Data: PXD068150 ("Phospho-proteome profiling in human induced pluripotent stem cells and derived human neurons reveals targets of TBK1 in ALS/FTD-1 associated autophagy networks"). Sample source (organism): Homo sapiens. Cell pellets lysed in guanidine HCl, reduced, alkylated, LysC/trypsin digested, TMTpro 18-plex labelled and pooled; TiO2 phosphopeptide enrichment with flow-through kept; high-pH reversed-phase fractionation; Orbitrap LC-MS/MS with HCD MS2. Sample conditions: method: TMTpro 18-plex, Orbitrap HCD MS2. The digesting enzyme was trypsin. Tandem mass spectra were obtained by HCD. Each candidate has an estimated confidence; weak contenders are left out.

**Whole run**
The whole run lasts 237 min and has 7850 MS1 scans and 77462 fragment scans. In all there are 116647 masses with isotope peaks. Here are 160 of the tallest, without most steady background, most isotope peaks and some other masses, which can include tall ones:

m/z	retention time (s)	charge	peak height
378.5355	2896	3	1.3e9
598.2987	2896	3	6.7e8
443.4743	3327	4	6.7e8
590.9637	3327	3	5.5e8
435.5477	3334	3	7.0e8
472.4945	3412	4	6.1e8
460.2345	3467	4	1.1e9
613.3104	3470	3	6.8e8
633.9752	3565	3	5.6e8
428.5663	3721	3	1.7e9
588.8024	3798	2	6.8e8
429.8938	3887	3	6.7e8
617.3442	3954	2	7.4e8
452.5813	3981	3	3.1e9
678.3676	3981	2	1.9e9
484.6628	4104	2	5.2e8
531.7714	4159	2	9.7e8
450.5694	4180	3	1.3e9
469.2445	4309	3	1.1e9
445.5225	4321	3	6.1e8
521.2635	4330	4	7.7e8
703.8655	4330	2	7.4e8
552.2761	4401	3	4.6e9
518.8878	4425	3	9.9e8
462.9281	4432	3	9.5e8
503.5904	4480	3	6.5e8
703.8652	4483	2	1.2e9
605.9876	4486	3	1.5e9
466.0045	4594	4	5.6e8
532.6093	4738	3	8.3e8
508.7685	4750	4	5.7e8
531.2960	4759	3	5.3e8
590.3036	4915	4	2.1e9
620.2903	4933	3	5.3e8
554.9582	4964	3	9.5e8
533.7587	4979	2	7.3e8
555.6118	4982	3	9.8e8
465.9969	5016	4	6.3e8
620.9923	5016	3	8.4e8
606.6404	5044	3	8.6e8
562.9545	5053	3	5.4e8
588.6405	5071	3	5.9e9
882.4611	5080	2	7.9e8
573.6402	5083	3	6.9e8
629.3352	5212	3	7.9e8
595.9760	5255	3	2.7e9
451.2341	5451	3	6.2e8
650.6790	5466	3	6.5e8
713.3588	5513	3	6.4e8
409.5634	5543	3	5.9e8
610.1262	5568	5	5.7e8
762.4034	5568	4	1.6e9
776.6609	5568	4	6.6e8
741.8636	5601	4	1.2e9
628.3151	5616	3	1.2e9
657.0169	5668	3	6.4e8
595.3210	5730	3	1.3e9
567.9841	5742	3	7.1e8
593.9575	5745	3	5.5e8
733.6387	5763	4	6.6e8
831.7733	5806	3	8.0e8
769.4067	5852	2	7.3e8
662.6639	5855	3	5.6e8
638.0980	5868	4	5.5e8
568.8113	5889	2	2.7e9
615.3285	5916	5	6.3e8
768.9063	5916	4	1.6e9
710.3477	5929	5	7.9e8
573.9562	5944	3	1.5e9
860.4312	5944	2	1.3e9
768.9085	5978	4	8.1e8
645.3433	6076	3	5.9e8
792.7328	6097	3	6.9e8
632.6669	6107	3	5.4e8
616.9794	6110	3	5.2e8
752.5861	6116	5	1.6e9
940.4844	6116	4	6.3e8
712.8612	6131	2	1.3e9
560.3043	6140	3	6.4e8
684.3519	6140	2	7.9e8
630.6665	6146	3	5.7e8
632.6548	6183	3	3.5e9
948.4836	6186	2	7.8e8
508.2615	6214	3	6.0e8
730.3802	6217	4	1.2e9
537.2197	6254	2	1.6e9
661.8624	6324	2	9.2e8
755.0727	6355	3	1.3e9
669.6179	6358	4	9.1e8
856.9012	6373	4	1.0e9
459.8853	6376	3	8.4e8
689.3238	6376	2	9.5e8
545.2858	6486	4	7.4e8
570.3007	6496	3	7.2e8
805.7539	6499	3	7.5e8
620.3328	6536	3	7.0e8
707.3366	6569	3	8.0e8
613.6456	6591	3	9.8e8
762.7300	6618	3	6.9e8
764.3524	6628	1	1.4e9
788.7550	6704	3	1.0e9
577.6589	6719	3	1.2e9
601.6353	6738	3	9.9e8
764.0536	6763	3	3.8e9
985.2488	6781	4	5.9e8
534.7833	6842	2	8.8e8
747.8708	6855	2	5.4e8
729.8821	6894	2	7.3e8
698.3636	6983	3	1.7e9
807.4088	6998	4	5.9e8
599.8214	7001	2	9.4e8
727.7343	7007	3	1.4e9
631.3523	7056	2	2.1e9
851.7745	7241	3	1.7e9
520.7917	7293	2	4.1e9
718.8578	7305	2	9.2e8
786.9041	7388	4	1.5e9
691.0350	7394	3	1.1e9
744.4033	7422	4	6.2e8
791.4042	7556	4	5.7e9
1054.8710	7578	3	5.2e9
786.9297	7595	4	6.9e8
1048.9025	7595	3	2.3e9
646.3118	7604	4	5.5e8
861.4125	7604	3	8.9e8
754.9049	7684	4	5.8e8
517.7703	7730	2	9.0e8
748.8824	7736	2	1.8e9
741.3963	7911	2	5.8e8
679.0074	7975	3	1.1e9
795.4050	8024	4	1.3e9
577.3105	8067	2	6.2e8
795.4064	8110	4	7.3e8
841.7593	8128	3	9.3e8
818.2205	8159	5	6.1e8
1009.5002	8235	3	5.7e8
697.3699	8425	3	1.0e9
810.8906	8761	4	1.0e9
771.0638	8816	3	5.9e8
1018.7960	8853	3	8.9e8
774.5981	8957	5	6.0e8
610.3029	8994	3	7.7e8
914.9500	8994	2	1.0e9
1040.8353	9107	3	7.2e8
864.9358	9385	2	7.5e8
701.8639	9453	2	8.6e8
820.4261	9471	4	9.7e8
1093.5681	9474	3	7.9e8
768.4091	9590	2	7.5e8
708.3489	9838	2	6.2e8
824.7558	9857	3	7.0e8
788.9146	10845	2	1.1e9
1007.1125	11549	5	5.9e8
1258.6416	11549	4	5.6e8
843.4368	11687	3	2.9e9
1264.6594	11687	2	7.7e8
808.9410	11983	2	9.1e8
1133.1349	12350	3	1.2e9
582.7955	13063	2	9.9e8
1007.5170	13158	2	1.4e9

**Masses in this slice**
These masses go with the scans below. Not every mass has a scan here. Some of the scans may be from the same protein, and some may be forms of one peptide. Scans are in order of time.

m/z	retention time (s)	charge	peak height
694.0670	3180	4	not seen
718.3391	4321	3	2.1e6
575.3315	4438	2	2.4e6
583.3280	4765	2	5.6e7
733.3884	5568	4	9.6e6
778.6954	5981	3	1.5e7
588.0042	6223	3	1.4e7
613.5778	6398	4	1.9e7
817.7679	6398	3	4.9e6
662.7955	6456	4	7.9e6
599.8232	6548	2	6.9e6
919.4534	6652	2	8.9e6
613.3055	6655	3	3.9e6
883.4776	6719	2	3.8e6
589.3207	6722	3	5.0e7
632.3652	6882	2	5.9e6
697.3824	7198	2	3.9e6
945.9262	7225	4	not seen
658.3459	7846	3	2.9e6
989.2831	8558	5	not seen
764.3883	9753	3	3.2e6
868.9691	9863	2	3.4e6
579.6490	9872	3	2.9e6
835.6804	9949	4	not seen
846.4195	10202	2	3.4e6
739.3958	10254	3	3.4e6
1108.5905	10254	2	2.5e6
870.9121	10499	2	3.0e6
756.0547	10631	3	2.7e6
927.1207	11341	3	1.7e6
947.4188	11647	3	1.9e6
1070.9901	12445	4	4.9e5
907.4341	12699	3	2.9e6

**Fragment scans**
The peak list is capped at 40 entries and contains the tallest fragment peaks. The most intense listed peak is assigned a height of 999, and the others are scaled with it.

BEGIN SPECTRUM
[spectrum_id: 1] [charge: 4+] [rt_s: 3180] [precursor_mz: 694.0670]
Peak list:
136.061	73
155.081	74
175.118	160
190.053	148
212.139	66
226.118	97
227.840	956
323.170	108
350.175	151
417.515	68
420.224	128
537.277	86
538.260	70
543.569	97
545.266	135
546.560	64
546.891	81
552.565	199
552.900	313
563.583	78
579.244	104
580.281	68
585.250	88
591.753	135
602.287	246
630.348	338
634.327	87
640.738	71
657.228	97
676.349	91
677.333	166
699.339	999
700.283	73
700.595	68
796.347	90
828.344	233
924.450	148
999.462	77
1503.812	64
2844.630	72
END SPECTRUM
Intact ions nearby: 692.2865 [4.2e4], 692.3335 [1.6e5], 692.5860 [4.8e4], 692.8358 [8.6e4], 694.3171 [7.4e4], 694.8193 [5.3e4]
Likeliest peptide: [Acetyl]-M[Oxidation]ENSHPPHHHHQQPPPQPGPSGER (confidence 90%)
From: Histone-lysine N-methyltransferase SETD1B (SETD1B, Q9UPS6)
Assignments: internal PG at 155.081; y1 at 175.118; b1 at 190.053; internal QP at 226.118; internal QPP at 323.170; y7++ at 350.175; internal QPPP at 420.224; y5 at 545.266; b13+++ at 552.565; b13+++ M+1 at 552.900; y6 at 602.287; b5 at 657.228; y7 at 699.339; b11++ at 700.283; b13++ at 828.344; y9 at 924.450

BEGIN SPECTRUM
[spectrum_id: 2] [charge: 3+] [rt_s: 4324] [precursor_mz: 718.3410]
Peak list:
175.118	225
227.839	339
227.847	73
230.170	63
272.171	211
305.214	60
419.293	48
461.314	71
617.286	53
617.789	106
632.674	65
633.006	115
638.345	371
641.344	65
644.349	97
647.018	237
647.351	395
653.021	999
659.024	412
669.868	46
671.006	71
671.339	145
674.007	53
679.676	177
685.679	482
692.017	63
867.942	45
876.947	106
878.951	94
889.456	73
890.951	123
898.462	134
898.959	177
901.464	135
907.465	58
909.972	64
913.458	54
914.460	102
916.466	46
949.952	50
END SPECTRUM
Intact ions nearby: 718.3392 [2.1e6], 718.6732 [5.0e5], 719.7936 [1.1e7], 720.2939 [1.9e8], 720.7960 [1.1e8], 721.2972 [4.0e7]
Likeliest peptide: no reliable match

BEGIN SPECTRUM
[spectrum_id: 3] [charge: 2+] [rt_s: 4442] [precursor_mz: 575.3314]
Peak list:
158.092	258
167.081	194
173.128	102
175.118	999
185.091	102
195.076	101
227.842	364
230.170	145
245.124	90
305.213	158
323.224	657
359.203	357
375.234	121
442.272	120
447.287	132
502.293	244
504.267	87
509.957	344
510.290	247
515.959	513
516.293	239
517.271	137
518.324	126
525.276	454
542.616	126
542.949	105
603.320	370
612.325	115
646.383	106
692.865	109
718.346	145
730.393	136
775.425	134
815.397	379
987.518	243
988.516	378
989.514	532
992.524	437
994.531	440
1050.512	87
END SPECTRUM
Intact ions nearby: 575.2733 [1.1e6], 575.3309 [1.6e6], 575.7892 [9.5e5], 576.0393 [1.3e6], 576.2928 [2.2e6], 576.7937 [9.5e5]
Likeliest peptide: [TMTpro]-AAAQETVR (confidence 99%)
From: (3R)-3-hydroxyacyl-CoA dehydrogenase (HSD17B8, Q92506)
Assignments: y1-NH3 at 158.092; y1 at 175.118; intact tag at 305.213; y3 at 375.234; b2 at 447.287; b3 at 518.324; b4 at 646.383; b5 at 775.425

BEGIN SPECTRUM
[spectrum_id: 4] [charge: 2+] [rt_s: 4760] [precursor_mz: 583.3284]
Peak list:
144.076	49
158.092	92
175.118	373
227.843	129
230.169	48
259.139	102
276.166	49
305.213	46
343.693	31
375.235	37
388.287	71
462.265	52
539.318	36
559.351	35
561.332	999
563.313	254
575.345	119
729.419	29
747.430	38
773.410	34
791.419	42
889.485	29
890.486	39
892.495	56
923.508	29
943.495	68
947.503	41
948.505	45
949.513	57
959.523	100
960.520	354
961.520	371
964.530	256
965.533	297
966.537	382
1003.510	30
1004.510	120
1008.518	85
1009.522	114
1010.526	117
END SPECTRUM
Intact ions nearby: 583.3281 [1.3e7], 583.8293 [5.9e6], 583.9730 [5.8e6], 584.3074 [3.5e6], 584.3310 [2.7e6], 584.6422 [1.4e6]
Likeliest peptide: [TMTpro]-QQETVTR (confidence 90%)
From: Centrobin (CNTROB, Q8N137)
Assignments: y1-NH3 at 158.092; y1 at 175.118; y2-NH3 at 259.139; y2 at 276.166; intact tag at 305.213; y3 at 375.235; b2 at 561.332; b4-H2O at 773.410; b4 at 791.419; b5 at 890.486

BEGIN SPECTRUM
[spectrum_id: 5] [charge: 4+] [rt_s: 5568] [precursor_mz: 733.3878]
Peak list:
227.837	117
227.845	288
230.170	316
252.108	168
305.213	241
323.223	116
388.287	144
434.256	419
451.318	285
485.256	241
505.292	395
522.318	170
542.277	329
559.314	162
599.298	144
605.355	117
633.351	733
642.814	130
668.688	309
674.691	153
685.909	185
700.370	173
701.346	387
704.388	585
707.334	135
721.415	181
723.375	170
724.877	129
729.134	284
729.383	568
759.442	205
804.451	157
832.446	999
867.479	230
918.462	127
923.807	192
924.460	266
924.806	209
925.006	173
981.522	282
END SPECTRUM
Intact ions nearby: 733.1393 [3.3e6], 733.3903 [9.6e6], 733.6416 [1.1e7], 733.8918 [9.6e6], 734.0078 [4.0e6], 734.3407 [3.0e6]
Likeliest peptide: [TMTpro]-EAQAQHNNSEFTEEQK[TMTpro]K[TMTpro] (confidence 99%)
From: Axin interactor, dorsalization-associated protein (AIDA, Q96BJ3)
Assignments: internal HN at 252.108; intact tag at 305.213; b1 at 434.256; y1 at 451.318; b6++ at 485.256; b2 at 505.292; b7++ at 542.277; b8++ at 599.298; a3 at 605.355; b3 at 633.351; b9++ at 642.814; y6++ at 685.909; y12+++ at 700.370; b4 at 704.388; b10++ at 707.334; precursor-NH3++++ at 729.134; precursor-NH3++++ M+1 at 729.383; y7++ at 759.442; a5 at 804.451; b5 at 832.446; y9++ at 867.479; y11++ at 981.522

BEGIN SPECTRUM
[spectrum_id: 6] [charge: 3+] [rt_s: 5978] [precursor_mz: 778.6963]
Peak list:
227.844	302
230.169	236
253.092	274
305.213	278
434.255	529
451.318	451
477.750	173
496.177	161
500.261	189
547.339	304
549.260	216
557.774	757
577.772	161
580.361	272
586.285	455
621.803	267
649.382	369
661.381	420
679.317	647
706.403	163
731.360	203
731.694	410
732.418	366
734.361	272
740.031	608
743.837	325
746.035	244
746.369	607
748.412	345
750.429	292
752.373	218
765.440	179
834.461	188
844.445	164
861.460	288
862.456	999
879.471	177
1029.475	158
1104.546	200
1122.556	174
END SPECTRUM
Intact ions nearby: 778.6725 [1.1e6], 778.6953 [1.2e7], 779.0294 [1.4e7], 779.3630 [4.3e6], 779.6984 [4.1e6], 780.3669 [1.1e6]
Likeliest peptide: [TMTpro]-ELNSNHDGADETS[Phospho]EK[TMTpro] (confidence 90%); else [TMTpro]-ELNSNHDGADET[Phospho]SEK[TMTpro] (confidence 10%)
From: Isoform 2 of Protein SET (SET, Q01105-2)
Assignments (best match): internal HD at 253.092; intact tag at 305.213; b1 at 434.255; y1 at 451.318; b6++ at 500.261; b2 at 547.339; b7-NH3++ at 549.260; b7++ at 557.774; b8-NH3++ at 577.772; y2 at 580.361; b8++ at 586.285; b9++ at 621.803; y3-H3PO4 at 649.382; b3 at 661.381; b10++ at 679.317; b11++ at 743.837; precursor-H3PO4+++ at 746.035; precursor-H3PO4+++ M+1 at 746.369; b4 at 748.412; y4-H3PO4 at 750.429; a5 at 834.461; b5-H2O at 844.445; b5 at 862.456; y5-H3PO4 at 879.471; y8-H3PO4 at 1122.556

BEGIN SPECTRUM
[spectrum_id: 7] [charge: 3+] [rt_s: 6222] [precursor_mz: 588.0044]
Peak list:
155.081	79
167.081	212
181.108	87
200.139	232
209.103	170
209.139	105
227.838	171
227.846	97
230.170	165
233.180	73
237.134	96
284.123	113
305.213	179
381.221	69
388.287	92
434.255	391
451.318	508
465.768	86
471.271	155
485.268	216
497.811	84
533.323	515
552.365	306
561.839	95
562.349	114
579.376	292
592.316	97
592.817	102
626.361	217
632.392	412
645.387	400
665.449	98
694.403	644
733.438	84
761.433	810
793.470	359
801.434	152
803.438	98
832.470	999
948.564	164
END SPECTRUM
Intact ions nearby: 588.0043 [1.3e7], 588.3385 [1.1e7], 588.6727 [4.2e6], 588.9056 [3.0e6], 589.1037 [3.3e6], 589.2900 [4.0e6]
Likeliest peptide: [TMTpro]-EVVEAHVDQK[TMTpro] (confidence 99%)
From: Glutamine amidotransferase-like class 1 domain-containing protein 3, mitochondrial (GATD3, P0DPI2)
Assignments: internal AH-CO at 181.108; internal AH at 209.103; internal HV-CO at 209.139; internal HV at 237.134; intact tag at 305.213; b1 at 434.255; y1 at 451.318; y5++ at 465.768; b6++ at 485.268; b2 at 533.323; y2-NH3 at 562.349; y2 at 579.376; b8++ at 592.316; b8++ M+1 at 592.817; b3 at 632.392; y3 at 694.403; a4 at 733.438; b4 at 761.433; y4 at 793.470; b5 at 832.470

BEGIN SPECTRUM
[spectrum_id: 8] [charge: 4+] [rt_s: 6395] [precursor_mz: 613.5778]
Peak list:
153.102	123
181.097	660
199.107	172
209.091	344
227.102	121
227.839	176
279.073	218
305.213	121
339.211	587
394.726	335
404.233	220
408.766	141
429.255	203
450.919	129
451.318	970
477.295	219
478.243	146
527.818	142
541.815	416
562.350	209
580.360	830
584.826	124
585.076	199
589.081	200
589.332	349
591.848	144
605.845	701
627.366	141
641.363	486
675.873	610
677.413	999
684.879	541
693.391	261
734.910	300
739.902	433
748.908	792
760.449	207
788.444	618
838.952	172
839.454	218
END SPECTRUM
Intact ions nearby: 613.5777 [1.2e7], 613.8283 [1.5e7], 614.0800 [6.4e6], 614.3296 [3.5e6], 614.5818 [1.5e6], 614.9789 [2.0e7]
Likeliest peptide: [TMTpro]-LRLEHEQASQPT[Phospho]PEK[TMTpro] (confidence 99%)
From: Dystrobrevin alpha (DTNA, Q9Y4J8) (or a close relative)
Assignments: internal PE-CO at 199.107; internal PE-H2O at 209.091; internal PE at 227.102; internal PT[Phospho] at 279.073; intact tag at 305.213; y3++ at 339.211; b7+++ at 404.233; b4++ at 408.766; y5-H3PO4++ at 429.255; y1 at 451.318; b5++ at 477.295; y5++ at 478.243; b6++ at 541.815; y2-H2O at 562.350; y2 at 580.360; precursor-H3PO4++++ at 589.081; precursor-H3PO4++++ M+1 at 589.332; b7++ at 605.845; b8++ at 641.363; b9-H2O++ at 675.873; y3 at 677.413; b9++ at 684.879; b10-H2O++ at 739.902; b10++ at 748.908; y4-H3PO4 at 760.449; b12-H3PO4++ at 838.952; b12-H3PO4++ M+1 at 839.454

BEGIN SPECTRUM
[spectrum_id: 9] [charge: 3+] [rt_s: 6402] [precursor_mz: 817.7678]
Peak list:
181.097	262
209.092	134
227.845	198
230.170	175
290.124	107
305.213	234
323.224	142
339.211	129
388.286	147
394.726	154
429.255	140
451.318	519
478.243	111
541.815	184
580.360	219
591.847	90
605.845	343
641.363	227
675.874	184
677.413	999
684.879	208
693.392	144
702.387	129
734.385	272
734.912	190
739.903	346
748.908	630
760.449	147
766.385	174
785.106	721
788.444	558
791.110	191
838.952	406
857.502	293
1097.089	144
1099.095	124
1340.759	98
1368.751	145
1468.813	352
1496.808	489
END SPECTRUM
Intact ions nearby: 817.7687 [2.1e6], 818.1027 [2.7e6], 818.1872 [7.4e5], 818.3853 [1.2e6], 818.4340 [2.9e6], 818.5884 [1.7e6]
Same neutral mass as scan 8, in a different charge state and at about the same time. Recurring here: that scan's b8++, b9++, b10++, y1, y2, y3, y3++ and y5++.
Likeliest peptide: [TMTpro]-LRLEHEQASQPT[Phospho]PEK[TMTpro] (confidence 99%)
From: Dystrobrevin alpha (DTNA, Q9Y4J8) (or a close relative)
Assignments: intact tag at 305.213; y3++ at 339.211; y5-H3PO4++ at 429.255; y1 at 451.318; y5++ at 478.243; b6++ at 541.815; y2 at 580.360; b7++ at 605.845; b8++ at 641.363; b9-H2O++ at 675.874; y3 at 677.413; b9++ at 684.879; b10-H2O++ at 739.903; b10++ at 748.908; y4-H3PO4 at 760.449; precursor-H3PO4+++ at 785.106; b12-H3PO4++ at 838.952; y5-H3PO4 at 857.502; a9 at 1340.759; b9 at 1368.751; a10 at 1468.813; b10 at 1496.808

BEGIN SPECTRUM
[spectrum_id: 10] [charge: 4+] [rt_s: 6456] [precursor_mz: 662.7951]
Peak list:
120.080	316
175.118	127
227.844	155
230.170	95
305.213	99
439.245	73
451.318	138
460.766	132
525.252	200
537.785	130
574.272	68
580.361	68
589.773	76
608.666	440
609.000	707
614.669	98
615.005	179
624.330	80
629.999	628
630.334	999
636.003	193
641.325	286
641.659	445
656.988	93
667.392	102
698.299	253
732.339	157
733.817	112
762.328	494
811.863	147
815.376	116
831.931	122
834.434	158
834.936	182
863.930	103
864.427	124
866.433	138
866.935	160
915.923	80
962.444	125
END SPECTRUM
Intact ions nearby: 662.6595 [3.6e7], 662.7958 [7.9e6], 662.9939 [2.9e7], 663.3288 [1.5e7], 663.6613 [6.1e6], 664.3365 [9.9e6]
Likeliest peptide: [TMTpro]-REC[Carbamidomethyl]PSDEC[Carbamidomethyl]GAGVFM[Oxidation]ASHFDR (confidence 90%)
From: Ubiquitin-ribosomal protein eS31 fusion protein (RPS27A, P62979)
Assignments: imm F at 120.080; y1 at 175.118; intact tag at 305.213; b6++ at 525.252; y4 at 574.272; b7++ at 589.773; b9++ at 698.299; y6 at 732.339; b10++ at 733.817; b11++ at 762.328; b12++ at 811.863; y7-CH4SO at 815.376; y8-CH4SO at 962.444

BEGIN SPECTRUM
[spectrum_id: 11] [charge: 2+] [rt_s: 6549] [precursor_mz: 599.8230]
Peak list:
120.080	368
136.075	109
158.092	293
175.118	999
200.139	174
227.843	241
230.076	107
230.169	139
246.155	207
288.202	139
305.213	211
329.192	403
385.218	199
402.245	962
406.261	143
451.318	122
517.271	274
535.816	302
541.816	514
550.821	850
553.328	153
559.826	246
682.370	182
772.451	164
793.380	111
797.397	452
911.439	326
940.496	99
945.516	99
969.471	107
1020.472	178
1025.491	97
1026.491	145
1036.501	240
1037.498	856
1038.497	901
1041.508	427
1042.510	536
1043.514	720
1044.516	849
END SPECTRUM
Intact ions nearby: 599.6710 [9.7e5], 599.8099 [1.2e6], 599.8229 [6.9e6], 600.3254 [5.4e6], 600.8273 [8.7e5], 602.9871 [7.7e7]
Likeliest peptide: [TMTpro]-TFEDNIR (confidence 99%)
From: Crooked neck-like protein 1 (CRNKL1, Q9BZJ0)
Assignments: imm F at 120.080; y1-NH3 at 158.092; y1 at 175.118; y2 at 288.202; intact tag at 305.213; y3-NH3 at 385.218; y3 at 402.245; b1 at 406.261; y4 at 517.271; b2 at 553.328; b3 at 682.370; y6 at 793.380; b4 at 797.397; b5 at 911.439

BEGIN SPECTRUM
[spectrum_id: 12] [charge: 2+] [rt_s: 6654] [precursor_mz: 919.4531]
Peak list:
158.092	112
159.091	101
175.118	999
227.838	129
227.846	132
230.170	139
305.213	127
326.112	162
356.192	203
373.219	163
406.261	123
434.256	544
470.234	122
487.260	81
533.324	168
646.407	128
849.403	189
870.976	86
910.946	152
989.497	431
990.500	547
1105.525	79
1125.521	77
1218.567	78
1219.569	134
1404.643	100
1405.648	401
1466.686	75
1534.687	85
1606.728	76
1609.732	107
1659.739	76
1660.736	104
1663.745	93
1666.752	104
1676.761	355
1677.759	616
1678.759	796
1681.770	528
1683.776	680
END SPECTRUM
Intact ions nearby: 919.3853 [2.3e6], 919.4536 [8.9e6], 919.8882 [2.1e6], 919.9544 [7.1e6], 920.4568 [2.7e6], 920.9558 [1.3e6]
Likeliest peptide: [TMTpro]-EWNDSTSVQNPTR (confidence 99%)
From: Deoxynucleoside triphosphate triphosphohydrolase SAMHD1 (SAMHD1, Q9Y3Z3)
Assignments: y1-NH3 at 158.092; imm W at 159.091; y1 at 175.118; intact tag at 305.213; y3-NH3 at 356.192; y3 at 373.219; a1 at 406.261; b1 at 434.256; y4-NH3 at 470.234; y4 at 487.260; b4 at 849.403; y9 at 989.497; y11 at 1218.567; y12 at 1404.643

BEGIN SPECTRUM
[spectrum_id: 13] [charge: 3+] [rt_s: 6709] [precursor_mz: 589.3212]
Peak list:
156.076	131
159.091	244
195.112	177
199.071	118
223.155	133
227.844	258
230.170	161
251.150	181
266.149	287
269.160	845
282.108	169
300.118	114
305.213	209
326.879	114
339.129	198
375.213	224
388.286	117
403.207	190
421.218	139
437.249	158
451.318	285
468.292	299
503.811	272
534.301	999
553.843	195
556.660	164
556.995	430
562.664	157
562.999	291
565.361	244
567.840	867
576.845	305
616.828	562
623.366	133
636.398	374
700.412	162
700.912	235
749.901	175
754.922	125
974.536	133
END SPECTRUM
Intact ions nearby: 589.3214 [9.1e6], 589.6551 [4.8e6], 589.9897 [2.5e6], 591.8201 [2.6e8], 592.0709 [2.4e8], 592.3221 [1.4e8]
Likeliest peptide: [TMTpro]-K[TMTpro]ES[Phospho]AQPPAHL (confidence 99%)
From: Copper chaperone for superoxide dismutase (CCS, O14618)
Assignments: internal PP at 195.112; y2-H2O at 251.150; internal PPA at 266.149; y2 at 269.160; intact tag at 305.213; internal PPAH at 403.207; y4 at 437.249; b3-H3PO4++ at 468.292; b4-H3PO4++ at 503.811; y5 at 534.301; precursor-H3PO4+++ at 556.660; b5-H3PO4++ at 567.840; b5++ at 616.828; b8-H3PO4++ at 700.412; b8-H3PO4++ M+1 at 700.912

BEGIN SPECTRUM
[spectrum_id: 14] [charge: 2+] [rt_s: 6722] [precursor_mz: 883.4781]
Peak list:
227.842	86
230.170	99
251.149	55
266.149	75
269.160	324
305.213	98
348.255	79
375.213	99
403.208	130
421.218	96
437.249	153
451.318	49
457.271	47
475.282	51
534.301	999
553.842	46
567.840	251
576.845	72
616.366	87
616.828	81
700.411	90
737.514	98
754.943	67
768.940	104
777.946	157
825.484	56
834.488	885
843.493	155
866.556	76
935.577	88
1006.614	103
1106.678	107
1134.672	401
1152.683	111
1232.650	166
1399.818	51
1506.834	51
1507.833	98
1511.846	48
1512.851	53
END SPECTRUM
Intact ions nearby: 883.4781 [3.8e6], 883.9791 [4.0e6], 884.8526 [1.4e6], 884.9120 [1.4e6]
Same neutral mass as scan 13, in a different charge state and at about the same time. Recurring here: that scan's b5++, y2, y4 and y5.
Likeliest peptide: [TMTpro]-K[TMTpro]ES[Phospho]AQPPAHL (confidence 99%)
From: Copper chaperone for superoxide dismutase (CCS, O14618)
Assignments: y2-H2O at 251.149; internal PPA at 266.149; y2 at 269.160; intact tag at 305.213; internal PPAH at 403.208; y4 at 437.249; y5 at 534.301; b5-H3PO4++ at 567.840; b6-H3PO4++ at 616.366; b5++ at 616.828; b8-H3PO4++ at 700.411; b1 at 737.514; b9-H3PO4++ at 768.940; precursor-H3PO4++ at 834.488; b2 at 866.556; b3-H3PO4 at 935.577; b4-H3PO4 at 1006.614; b5-H3PO4 at 1134.672; b5 at 1232.650; b8-H3PO4 at 1399.818

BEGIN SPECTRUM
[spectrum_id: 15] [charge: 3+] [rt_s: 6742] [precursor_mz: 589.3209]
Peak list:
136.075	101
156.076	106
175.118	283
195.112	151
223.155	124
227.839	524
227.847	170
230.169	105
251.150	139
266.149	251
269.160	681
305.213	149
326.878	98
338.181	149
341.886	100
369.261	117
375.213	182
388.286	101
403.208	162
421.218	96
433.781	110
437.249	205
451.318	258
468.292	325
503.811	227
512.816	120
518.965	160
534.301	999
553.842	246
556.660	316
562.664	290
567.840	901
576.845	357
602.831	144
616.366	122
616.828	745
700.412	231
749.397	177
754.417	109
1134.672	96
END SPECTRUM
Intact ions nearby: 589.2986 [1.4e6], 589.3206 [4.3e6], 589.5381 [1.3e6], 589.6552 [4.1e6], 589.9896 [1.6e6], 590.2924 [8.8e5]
Same neutral mass as scan 14, in a different charge state and at about the same time. Recurring here: scan 14's b5++, y2, y4 and y5.
Likeliest peptide: [TMTpro]-K[TMTpro]ES[Phospho]AQPPAHL (confidence 99%)
From: Copper chaperone for superoxide dismutase (CCS, O14618)
Assignments: internal PP at 195.112; y2-H2O at 251.150; internal PPA at 266.149; y2 at 269.160; intact tag at 305.213; b1++ at 369.261; internal PPAH at 403.208; b2++ at 433.781; y4 at 437.249; b3-H3PO4++ at 468.292; b4-H3PO4++ at 503.811; y5 at 534.301; precursor-H3PO4+++ at 556.660; b5-H3PO4++ at 567.840; b6-H3PO4++ at 616.366; b5++ at 616.828; b8-H3PO4++ at 700.412; b8++ at 749.397; b5-H3PO4 at 1134.672

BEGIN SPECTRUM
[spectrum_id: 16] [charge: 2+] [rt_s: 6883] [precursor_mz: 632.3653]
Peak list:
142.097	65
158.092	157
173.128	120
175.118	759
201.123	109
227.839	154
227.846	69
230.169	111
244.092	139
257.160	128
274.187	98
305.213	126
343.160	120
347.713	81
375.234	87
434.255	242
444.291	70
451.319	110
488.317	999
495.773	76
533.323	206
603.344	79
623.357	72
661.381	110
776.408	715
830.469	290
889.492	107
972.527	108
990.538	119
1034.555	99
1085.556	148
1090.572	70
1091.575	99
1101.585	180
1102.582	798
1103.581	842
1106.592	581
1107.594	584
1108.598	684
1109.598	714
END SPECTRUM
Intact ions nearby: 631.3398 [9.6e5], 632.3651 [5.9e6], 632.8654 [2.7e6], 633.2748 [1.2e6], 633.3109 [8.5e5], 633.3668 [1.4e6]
Likeliest peptide: [TMTpro]-EVQDLTVR (confidence 99%)
From: GrpE protein homolog 2, mitochondrial (GRPEL2, Q8TAA5)
Assignments: y1-NH3 at 158.092; internal TV-CO at 173.128; y1 at 175.118; internal TV at 201.123; internal QD at 244.092; y2-NH3 at 257.160; y2 at 274.187; intact tag at 305.213; internal VQD at 343.160; y3 at 375.234; b1 at 434.255; y4 at 488.317; b2 at 533.323; y5 at 603.344; precursor-H2O++ at 623.357; b3 at 661.381; b4 at 776.408; y7 at 830.469; b5 at 889.492; b6-H2O at 972.527; b6 at 990.538

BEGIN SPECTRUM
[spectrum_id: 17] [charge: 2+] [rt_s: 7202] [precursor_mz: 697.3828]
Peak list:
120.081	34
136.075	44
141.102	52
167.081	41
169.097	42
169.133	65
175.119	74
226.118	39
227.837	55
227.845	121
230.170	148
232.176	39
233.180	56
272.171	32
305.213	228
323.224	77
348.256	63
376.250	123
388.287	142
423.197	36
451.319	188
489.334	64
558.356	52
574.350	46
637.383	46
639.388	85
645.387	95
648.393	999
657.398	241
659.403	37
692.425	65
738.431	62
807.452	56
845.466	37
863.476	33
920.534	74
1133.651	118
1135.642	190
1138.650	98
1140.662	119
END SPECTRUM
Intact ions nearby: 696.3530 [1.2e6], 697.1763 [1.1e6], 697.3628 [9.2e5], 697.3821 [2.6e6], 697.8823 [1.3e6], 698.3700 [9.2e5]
Likeliest peptide: [TMTpro]-ALS[Phospho]TGEK[TMTpro] (confidence 99%)
From: Peptidyl-prolyl cis-trans isomerase A-like 4F (PPIAL4F, P0DN26) (or a close relative)
Assignments: intact tag at 305.213; a1 at 348.256; b1 at 376.250; y1 at 451.319; b2 at 489.334; b3-H3PO4 at 558.356; y3 at 637.383; precursor-H3PO4++ at 648.393; b4-H3PO4 at 659.403; y4 at 738.431; y5-H3PO4 at 807.452; b6-H3PO4 at 845.466; y6-H3PO4 at 920.534

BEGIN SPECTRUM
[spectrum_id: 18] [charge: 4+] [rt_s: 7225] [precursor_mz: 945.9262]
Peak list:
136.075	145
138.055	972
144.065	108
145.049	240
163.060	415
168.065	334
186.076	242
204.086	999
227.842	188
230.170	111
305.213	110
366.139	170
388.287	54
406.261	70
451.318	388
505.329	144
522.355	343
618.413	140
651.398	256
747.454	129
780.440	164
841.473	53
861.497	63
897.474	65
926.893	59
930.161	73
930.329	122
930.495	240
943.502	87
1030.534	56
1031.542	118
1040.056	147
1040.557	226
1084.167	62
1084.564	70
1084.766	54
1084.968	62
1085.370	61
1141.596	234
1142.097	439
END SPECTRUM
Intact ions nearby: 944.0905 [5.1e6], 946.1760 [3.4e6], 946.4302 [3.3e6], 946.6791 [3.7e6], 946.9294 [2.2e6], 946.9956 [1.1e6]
Likeliest peptide: none found

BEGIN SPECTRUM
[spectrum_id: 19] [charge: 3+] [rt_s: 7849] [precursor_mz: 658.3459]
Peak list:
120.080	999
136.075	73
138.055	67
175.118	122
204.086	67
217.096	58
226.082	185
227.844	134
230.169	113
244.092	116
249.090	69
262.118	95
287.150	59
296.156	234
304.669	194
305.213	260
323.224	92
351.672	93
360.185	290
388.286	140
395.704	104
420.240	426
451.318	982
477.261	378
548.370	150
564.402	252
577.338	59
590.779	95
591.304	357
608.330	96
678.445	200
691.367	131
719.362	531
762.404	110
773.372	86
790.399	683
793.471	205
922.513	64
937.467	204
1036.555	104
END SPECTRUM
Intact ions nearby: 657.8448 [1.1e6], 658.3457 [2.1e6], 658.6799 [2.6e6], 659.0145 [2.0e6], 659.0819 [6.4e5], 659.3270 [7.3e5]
Likeliest peptide: [TMTpro]-VT[Phospho]ERLAQAQESSLR selected as M+1 (confidence 30%)
From: Centrobin (CNTROB, Q8N137), if the peptide is right
Assignments: y1 at 175.118; y5-H2O++ at 287.150; y5++ at 296.156; intact tag at 305.213; y6-NH3++ at 351.672; y6++ at 360.185; y7++ at 395.704; y5 at 591.304; y6 at 719.362; y7-NH3 at 773.372; y7 at 790.399

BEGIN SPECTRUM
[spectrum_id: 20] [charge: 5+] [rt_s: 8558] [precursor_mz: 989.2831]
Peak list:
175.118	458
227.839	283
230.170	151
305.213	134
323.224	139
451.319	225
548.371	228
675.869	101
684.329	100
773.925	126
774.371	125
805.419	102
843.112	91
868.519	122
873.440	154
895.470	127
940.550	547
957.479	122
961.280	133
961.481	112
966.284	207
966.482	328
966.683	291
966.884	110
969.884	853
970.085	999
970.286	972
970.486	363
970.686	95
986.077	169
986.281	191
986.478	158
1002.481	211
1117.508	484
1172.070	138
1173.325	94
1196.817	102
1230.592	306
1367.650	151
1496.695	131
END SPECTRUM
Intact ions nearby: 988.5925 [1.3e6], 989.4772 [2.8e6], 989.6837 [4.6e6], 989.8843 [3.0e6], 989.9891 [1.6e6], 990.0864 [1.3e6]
Likeliest peptide: [TMTpro]-K[TMTpro]ELNSNHDGADETS[Phospho]EK[TMTpro]EQQEAIEHIDEVQNEIDR (confidence 60%); else [TMTpro]-K[TMTpro]ELNSNHDGADET[Phospho]SEK[TMTpro]EQQEAIEHIDEVQNEIDR (confidence 30%)
From: Isoform 2 of Protein SET (SET, Q01105-2)
Assignments (best match): y1 at 175.118; intact tag at 305.213; y11++ at 684.329; b8++ at 773.925; y6 at 774.371; y7 at 873.440; b11++ at 895.470; y8 at 1002.481; y9 at 1117.508; y10 at 1230.592; y11 at 1367.650; y12 at 1496.695

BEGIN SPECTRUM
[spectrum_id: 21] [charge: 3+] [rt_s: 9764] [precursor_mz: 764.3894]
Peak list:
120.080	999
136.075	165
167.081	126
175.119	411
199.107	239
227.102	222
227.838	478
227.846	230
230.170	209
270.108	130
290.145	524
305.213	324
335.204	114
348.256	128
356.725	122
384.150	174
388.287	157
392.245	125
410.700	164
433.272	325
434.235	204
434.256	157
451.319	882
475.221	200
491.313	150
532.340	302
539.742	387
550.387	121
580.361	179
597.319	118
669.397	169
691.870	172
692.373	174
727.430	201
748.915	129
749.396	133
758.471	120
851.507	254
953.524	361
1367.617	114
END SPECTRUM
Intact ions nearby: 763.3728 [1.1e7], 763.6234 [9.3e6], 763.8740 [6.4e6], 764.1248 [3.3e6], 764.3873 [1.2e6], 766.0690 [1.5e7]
Likeliest peptide: [TMTpro]-QVHC[Trioxidation]EEFIPEFEK[TMTpro] (confidence 90%)
From: Tubulin--tyrosine ligase-like protein 12 (TTLL12, Q14166)
Assignments: imm F at 120.080; internal PE-CO at 199.107; internal PE at 227.102; intact tag at 305.213; b3++ at 335.204; b4++ at 410.700; b1 at 433.272; y1 at 451.319; b5++ at 475.221; b2 at 532.340; b6++ at 539.742; y2 at 580.361; b3 at 669.397; y3 at 727.430; y5 at 953.524

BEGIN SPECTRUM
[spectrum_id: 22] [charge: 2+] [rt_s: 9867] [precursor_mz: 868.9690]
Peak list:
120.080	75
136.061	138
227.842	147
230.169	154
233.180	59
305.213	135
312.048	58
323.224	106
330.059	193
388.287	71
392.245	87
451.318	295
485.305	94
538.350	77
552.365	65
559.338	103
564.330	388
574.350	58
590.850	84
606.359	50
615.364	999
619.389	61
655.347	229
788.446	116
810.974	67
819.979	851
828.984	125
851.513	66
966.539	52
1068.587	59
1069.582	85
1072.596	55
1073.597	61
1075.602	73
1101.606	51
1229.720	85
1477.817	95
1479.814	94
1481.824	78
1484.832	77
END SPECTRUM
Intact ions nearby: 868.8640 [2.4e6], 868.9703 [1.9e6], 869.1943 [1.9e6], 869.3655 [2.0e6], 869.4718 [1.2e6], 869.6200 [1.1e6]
Likeliest peptide: [TMTpro]-SIS[Phospho]VDLAESK[TMTpro] (confidence 98%)
From: Kinetochore-associated protein DSN1 homolog (DSN1, Q9H410)
Assignments: intact tag at 305.213; b1 at 392.245; y1 at 451.318; y2 at 538.350; b3-H3PO4 at 574.350; b5-H3PO4 at 788.446; precursor-H3PO4++ at 819.979; y5 at 851.513; y6 at 966.539; b8-H3PO4 at 1101.606

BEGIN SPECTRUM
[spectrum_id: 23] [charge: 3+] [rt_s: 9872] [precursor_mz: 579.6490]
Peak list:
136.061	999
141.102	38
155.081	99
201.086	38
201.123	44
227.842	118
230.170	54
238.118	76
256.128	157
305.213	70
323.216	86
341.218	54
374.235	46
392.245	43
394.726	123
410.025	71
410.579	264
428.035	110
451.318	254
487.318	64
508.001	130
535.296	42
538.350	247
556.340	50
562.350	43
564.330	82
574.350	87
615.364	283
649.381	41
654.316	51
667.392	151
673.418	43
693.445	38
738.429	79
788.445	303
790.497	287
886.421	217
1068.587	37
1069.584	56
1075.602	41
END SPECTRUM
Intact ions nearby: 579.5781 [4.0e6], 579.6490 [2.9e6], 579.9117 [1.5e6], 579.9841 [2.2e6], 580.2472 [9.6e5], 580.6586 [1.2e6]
The same neutral mass as scan 22, in a different charge state and at about the same time. The peaks in common include that scan's b1, y1 and y2.
Likeliest peptide: [TMTpro]-SIS[Phospho]VDLAESK[TMTpro] (confidence 55%); else [TMTpro]-S[Phospho]ISVDLAESK[TMTpro] (confidence 40%)
From: Kinetochore-associated protein DSN1 homolog (DSN1, Q9H410)
Assignments (best match): intact tag at 305.213; b1 at 392.245; y1 at 451.318; b2-H2O at 487.318; y2 at 538.350; b3-H3PO4 at 574.350; y3-H2O at 649.381; b3-H2O at 654.316; y3 at 667.392; b4-H3PO4 at 673.418; y4 at 738.429; b5-H3PO4 at 788.445; b5 at 886.421

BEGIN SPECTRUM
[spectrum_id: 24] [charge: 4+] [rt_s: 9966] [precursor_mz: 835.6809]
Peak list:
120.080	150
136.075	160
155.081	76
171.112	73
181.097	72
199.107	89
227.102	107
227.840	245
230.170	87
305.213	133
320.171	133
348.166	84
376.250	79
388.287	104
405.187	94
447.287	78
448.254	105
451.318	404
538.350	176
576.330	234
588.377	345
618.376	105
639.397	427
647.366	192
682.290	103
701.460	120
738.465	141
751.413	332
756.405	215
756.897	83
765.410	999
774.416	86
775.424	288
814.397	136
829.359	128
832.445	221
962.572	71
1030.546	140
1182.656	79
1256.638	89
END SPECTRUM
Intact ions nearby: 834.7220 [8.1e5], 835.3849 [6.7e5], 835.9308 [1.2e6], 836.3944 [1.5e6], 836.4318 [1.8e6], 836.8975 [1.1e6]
Likeliest peptide: none found

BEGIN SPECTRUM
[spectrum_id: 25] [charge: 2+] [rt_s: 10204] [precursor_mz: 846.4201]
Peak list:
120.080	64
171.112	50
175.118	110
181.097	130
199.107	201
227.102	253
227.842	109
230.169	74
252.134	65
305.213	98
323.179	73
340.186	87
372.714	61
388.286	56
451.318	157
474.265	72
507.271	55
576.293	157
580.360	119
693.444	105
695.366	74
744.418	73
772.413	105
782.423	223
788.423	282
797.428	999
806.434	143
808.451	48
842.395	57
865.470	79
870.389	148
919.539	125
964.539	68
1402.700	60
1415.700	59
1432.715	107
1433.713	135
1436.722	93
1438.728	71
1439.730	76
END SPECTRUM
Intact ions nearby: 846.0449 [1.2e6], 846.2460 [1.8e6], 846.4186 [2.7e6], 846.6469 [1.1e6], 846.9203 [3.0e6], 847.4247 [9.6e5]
Likeliest peptide: [TMTpro]-FENLGVSS[Phospho]LGER (confidence 65%); else [TMTpro]-FENLGVS[Phospho]SLGER (confidence 35%)
From: Deoxynucleoside triphosphate triphosphohydrolase SAMHD1 (SAMHD1, Q9Y3Z3)
Assignments (best match): imm F at 120.080; y1 at 175.118; intact tag at 305.213; y4 at 474.265; y10-H3PO4++ at 507.271; b3 at 695.366; precursor-H3PO4++ at 797.428; b4 at 808.451; b5 at 865.470; b6 at 964.539

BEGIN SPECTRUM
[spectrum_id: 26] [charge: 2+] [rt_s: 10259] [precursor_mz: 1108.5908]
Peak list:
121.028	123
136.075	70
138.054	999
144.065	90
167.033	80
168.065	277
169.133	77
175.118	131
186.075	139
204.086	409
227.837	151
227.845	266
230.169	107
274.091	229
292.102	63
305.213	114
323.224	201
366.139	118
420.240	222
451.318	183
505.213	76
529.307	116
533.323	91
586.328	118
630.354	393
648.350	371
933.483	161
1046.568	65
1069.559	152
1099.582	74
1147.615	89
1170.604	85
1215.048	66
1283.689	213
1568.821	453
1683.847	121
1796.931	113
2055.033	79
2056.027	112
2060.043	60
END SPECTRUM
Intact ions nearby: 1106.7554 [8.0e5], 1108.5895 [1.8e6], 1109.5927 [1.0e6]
Likeliest peptide: [TMTpro]-DLN[Deamidated]GIDLTPVQDTPVASR (confidence 99%)
From: Axin interactor, dorsalization-associated protein (AIDA, Q96BJ3)
Assignments: y1 at 175.118; intact tag at 305.213; b1 at 420.240; y5 at 529.307; b2 at 533.323; y6 at 630.354; b3 at 648.350; b6 at 933.483; b7 at 1046.568; y10 at 1069.559; precursor-H2O++ at 1099.582; b8 at 1147.615; y11 at 1170.604; y12 at 1283.689; y15 at 1568.821; y16 at 1683.847; y17 at 1796.931

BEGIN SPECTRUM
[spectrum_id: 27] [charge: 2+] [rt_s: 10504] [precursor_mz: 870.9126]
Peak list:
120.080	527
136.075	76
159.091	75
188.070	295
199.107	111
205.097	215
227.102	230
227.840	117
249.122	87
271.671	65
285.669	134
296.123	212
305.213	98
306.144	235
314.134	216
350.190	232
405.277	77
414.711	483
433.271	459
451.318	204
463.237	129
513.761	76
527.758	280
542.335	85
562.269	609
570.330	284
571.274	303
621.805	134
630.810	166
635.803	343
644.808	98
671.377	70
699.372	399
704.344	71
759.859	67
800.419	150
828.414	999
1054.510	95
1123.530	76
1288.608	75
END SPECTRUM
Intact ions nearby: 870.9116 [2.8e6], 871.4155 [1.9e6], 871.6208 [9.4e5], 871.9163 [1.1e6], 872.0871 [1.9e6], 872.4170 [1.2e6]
Likeliest peptide: [TMTpro]-QHEEPESFFTW (confidence 99%)
From: Isoform 2 of Protein SET (SET, Q01105-2) (or a close relative)
Assignments: imm F at 120.080; imm W at 159.091; internal EP-CO at 199.107; y1 at 205.097; internal EP at 227.102; internal FT at 249.122; internal PES-H2O at 296.123; intact tag at 305.213; y2 at 306.144; internal PES at 314.134; a1 at 405.277; b1 at 433.271; b5++ at 463.237; b6++ at 527.758; a2 at 542.335; b7-H2O++ at 562.269; b2 at 570.330; b7++ at 571.274; b8-H2O++ at 635.803; b8++ at 644.808; a3 at 671.377; b3 at 699.372; b10-H2O++ at 759.859; a4 at 800.419; b4 at 828.414; b6 at 1054.510; b7-H2O at 1123.530; b8 at 1288.608

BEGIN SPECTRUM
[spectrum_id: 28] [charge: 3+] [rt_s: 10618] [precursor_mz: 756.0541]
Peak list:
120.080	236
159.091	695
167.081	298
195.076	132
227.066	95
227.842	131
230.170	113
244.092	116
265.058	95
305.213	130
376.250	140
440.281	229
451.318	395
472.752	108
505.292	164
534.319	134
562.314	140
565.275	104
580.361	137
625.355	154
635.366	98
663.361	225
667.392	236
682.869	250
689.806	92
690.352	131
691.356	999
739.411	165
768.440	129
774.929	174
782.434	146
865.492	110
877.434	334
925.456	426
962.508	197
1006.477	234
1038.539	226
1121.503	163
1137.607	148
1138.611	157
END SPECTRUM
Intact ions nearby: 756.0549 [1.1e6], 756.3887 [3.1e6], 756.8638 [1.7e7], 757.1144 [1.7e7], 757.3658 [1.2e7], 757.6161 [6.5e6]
Likeliest peptide: [TMTpro]-TQFEDLVPS[Phospho]PTSEK[TMTpro] (confidence 98%)
From: Dystrobrevin alpha (DTNA, Q9Y4J8)
Assignments: imm F at 120.080; intact tag at 305.213; y1 at 451.318; b2 at 534.319; y7++ at 565.275; y2 at 580.361; y3 at 667.392; y4 at 768.440; y5 at 865.492; b5 at 925.456; b6 at 1038.539; b7 at 1137.607; b7 M+1 at 1138.611

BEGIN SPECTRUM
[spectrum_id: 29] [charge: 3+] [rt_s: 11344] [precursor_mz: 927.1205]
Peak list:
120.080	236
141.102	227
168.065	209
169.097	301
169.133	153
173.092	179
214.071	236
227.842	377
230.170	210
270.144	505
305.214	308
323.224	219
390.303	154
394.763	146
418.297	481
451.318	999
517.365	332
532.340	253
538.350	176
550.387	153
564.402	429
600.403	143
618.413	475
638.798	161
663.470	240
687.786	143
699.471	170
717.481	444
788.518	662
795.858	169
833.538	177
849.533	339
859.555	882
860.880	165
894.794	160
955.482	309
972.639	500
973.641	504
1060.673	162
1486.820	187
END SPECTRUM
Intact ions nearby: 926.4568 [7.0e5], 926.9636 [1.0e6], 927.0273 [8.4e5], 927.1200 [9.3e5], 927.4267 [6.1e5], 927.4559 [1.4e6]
Likeliest peptide: [TMTpro]-TWFTDHS[Phospho]DAGADELGEVIK[TMTpro] (confidence 80%); else [TMTpro]-TWFT[Phospho]DHSDAGADELGEVIK[TMTpro] (confidence 5%)
From: Isoform 2 of Protein SET (SET, Q01105-2) (or a close relative)
Assignments (best match): imm F at 120.080; intact tag at 305.214; y1 at 451.318; y2 at 564.402; b8-H3PO4++ at 638.798; y3 at 663.470; b8++ at 687.786; b12-H3PO4++ at 795.858; y5 at 849.533; b5 at 955.482

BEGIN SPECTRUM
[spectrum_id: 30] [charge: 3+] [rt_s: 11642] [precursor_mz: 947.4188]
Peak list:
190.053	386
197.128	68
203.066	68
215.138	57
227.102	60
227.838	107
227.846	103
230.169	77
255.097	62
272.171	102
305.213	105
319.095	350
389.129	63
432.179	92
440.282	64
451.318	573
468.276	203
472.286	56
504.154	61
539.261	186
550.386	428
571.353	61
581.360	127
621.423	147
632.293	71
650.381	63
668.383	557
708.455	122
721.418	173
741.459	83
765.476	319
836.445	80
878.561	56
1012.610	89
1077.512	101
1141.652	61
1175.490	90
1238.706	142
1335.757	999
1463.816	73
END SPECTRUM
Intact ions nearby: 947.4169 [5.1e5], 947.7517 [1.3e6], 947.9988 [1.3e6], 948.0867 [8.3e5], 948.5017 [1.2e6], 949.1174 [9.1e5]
Likeliest peptide: [TMTpro]-YLS[Phospho]ADS[Phospho]GDADDSDADLGSAVK[TMTpro] (confidence 90%)
From: Transcription termination factor 1 (TTF1, Q15361)
Assignments: intact tag at 305.213; internal ADDS at 389.129; a1 at 440.282; y1 at 451.318; b1 at 468.276; y2 at 550.386; b2 at 581.360; y3 at 621.423; b3-H3PO4 at 650.381; y4 at 708.455; b4-H3PO4 at 721.418; y5 at 765.476; b5-H3PO4 at 836.445; y6 at 878.561; b8-H3PO4 at 1175.490

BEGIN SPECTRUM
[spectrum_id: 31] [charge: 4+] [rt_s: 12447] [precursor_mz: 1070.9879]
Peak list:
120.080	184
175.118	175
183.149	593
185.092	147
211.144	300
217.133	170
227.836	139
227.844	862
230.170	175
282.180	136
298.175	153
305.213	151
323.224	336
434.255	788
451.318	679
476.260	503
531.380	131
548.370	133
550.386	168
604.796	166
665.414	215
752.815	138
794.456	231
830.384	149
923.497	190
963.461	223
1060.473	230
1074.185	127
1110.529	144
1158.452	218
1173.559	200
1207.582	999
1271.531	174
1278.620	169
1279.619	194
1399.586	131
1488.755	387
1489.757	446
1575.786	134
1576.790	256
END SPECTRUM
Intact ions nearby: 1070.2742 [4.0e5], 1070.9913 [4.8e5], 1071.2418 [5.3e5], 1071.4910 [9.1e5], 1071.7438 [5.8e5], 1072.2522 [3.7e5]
Likeliest peptide: [TMTpro]-EPDS[Phospho]DTELQM[Oxidation]EGSPISSSSSQLSPLAPFGTNSQPGFR (confidence 80%); else [TMTpro]-EPDSDT[Phospho]ELQM[Oxidation]EGSPISSSSSQLSPLAPFGTNSQPGFR (confidence 10%)
From: Histone-lysine N-methyltransferase SETD1B (SETD1B, Q9UPS6)
Assignments (best match): imm F at 120.080; y1 at 175.118; internal PI-CO at 183.149; internal SP at 185.092; internal PI at 211.144; internal PLA at 282.180; internal SPI at 298.175; intact tag at 305.213; b1 at 434.255; y4 at 476.260; b5-H3PO4 at 830.384; y9 at 963.461; b7-H3PO4 at 1060.473; y10 at 1110.529; b7 at 1158.452; b8-H3PO4 at 1173.559; y11 at 1207.582; b8 at 1271.531; y12 at 1278.620; y12 M+1 at 1279.619; b9 at 1399.586; y14 at 1488.755; y14 M+1 at 1489.757; y15 at 1575.786

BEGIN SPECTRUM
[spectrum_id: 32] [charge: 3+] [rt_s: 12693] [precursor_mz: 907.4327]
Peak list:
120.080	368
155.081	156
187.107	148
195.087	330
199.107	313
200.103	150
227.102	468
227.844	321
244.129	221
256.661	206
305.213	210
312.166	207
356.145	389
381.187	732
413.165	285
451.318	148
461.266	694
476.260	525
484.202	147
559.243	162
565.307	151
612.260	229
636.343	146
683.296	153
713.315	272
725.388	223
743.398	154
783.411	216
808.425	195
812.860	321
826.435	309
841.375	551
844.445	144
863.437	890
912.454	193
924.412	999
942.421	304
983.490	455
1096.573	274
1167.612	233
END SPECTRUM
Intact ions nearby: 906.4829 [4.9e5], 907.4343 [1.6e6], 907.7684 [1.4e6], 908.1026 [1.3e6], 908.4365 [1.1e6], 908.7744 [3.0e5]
Likeliest peptide: [TMTpro]-SS[Phospho]PGQTPEEGAQALAEFAALHGPA (confidence 90%); else [TMTpro]-S[Phospho]SPGQTPEEGAQALAEFAALHGPA (confidence 10%)
From: Tubulin--tyrosine ligase-like protein 12 (TTLL12, Q14166)
Assignments (best match): imm F at 120.080; internal PG at 155.081; y2 at 187.107; internal HG at 195.087; internal TP at 199.107; internal AQ at 200.103; internal PE at 227.102; y3 at 244.129; intact tag at 305.213; internal PEE at 356.145; y4 at 381.187; internal PEEG at 413.165; b2-H3PO4 at 461.266; internal PEEGA at 484.202; b2 at 559.243; y6 at 565.307; internal PEEGAQ at 612.260; y7 at 636.343; b4 at 713.315; b5-H3PO4 at 743.398; y8 at 783.411; b5 at 841.375; b6-H3PO4 at 844.445; y9 at 912.454; b6-H2O at 924.412; b6 at 942.421; y10 at 983.490; y11 at 1096.573; y12 at 1167.612

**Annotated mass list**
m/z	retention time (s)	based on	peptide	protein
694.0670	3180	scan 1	[Acetyl]-M[Oxidation]ENSHPPHHHHQQPPPQPGPSGER	SETD1B
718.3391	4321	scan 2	not assigned	-
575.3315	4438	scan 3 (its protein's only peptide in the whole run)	[TMTpro]-AAAQETVR	HSD17B8 (rests on one peptide)
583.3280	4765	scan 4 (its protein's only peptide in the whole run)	[TMTpro]-QQETVTR	CNTROB (rests on one peptide)
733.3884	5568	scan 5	[TMTpro]-EAQAQHNNSEFTEEQK[TMTpro]K[TMTpro]	AIDA
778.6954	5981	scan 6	[TMTpro]-ELNSNHDGADETS[Phospho]EK[TMTpro] (site uncertain)	SET
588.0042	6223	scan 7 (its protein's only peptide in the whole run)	[TMTpro]-EVVEAHVDQK[TMTpro]	GATD3 (rests on one peptide)
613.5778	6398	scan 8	[TMTpro]-LRLEHEQASQPT[Phospho]PEK[TMTpro]	DTNA (or a close relative)
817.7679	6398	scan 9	[TMTpro]-LRLEHEQASQPT[Phospho]PEK[TMTpro]	DTNA (or a close relative)
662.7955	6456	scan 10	[TMTpro]-REC[Carbamidomethyl]PSDEC[Carbamidomethyl]GAGVFM[Oxidation]ASHFDR	RPS27A
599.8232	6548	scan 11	[TMTpro]-TFEDNIR	CRNKL1
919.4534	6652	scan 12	[TMTpro]-EWNDSTSVQNPTR	SAMHD1
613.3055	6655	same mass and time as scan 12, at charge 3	[TMTpro]-EWNDSTSVQNPTR	SAMHD1
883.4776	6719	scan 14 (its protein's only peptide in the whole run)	[TMTpro]-K[TMTpro]ES[Phospho]AQPPAHL	CCS (rests on one peptide)
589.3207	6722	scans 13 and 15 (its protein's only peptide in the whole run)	[TMTpro]-K[TMTpro]ES[Phospho]AQPPAHL	CCS (rests on one peptide)
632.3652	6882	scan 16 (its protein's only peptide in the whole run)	[TMTpro]-EVQDLTVR	GRPEL2 (rests on one peptide)
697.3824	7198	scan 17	[TMTpro]-ALS[Phospho]TGEK[TMTpro]	PPIAL4F (or a close relative)
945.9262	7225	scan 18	not assigned	-
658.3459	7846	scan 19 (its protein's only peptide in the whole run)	[TMTpro]-VT[Phospho]ERLAQAQESSLR selected as M+1 (only a guess)	CNTROB, if the peptide is right (rests on one peptide)
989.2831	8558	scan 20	[TMTpro]-K[TMTpro]ELNSNHDGADETS[Phospho]EK[TMTpro]EQQEAIEHIDEVQNEIDR (site uncertain)	SET
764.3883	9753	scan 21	[TMTpro]-QVHC[Trioxidation]EEFIPEFEK[TMTpro]	TTLL12
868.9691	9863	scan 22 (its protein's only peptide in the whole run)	[TMTpro]-SIS[Phospho]VDLAESK[TMTpro]	DSN1 (rests on one peptide)
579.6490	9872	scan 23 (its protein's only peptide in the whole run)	[TMTpro]-SIS[Phospho]VDLAESK[TMTpro] (site uncertain)	DSN1 (rests on one peptide)
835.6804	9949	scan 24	not assigned	-
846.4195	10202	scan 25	[TMTpro]-FENLGVSS[Phospho]LGER (site uncertain)	SAMHD1
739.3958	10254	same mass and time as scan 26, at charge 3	[TMTpro]-DLN[Deamidated]GIDLTPVQDTPVASR	AIDA
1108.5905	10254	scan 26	[TMTpro]-DLN[Deamidated]GIDLTPVQDTPVASR	AIDA
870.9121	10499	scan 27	[TMTpro]-QHEEPESFFTW	SET (or a close relative)
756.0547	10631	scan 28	[TMTpro]-TQFEDLVPS[Phospho]PTSEK[TMTpro]	DTNA
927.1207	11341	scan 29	[TMTpro]-TWFTDHS[Phospho]DAGADELGEVIK[TMTpro] (site uncertain)	SET (or a close relative)
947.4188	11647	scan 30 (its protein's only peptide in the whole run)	[TMTpro]-YLS[Phospho]ADS[Phospho]GDADDSDADLGSAVK[TMTpro]	TTF1 (rests on one peptide)
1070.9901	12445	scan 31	[TMTpro]-EPDS[Phospho]DTELQM[Oxidation]EGSPISSSSSQLSPLAPFGTNSQPGFR (site uncertain)	SETD1B
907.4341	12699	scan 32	[TMTpro]-SS[Phospho]PGQTPEEGAQALAEFAALHGPA (site uncertain)	TTLL12

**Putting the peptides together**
- Scans 1 and 31: 2 peptides of Histone-lysine N-methyltransferase SETD1B (SETD1B, Q9UPS6). These scans cover residues 1-24 and 519-555 of its 1966 residues.
- Scans 5 and 26: 2 peptides of Axin interactor, dorsalization-associated protein (AIDA, Q96BJ3). These scans cover residues 45-61 and 195-212 of its 306 residues.
- Scans 6, 20, 27 and 29: 4 peptides of Isoform 2 of Protein SET (SET, Q01105-2). These scans cover residues 11-44 and 182-209 of its 277 residues. 2 of the peptides could also come from a close relative.
- Scans 8, 9 and 28: 2 peptides of Dystrobrevin alpha (DTNA, Q9Y4J8). These scans cover residues 493-507 and 654-667 of its 743 residues. 1 of the peptides could also come from a close relative.
- Scans 12 and 25: 2 peptides of Deoxynucleoside triphosphate triphosphohydrolase SAMHD1 (SAMHD1, Q9Y3Z3). These scans cover residues 86-97 and 597-609 of its 626 residues.
- Scans 21 and 32: 2 peptides of Tubulin--tyrosine ligase-like protein 12 (TTLL12, Q14166). These scans cover residues 15-38 and 525-537 of its 644 residues.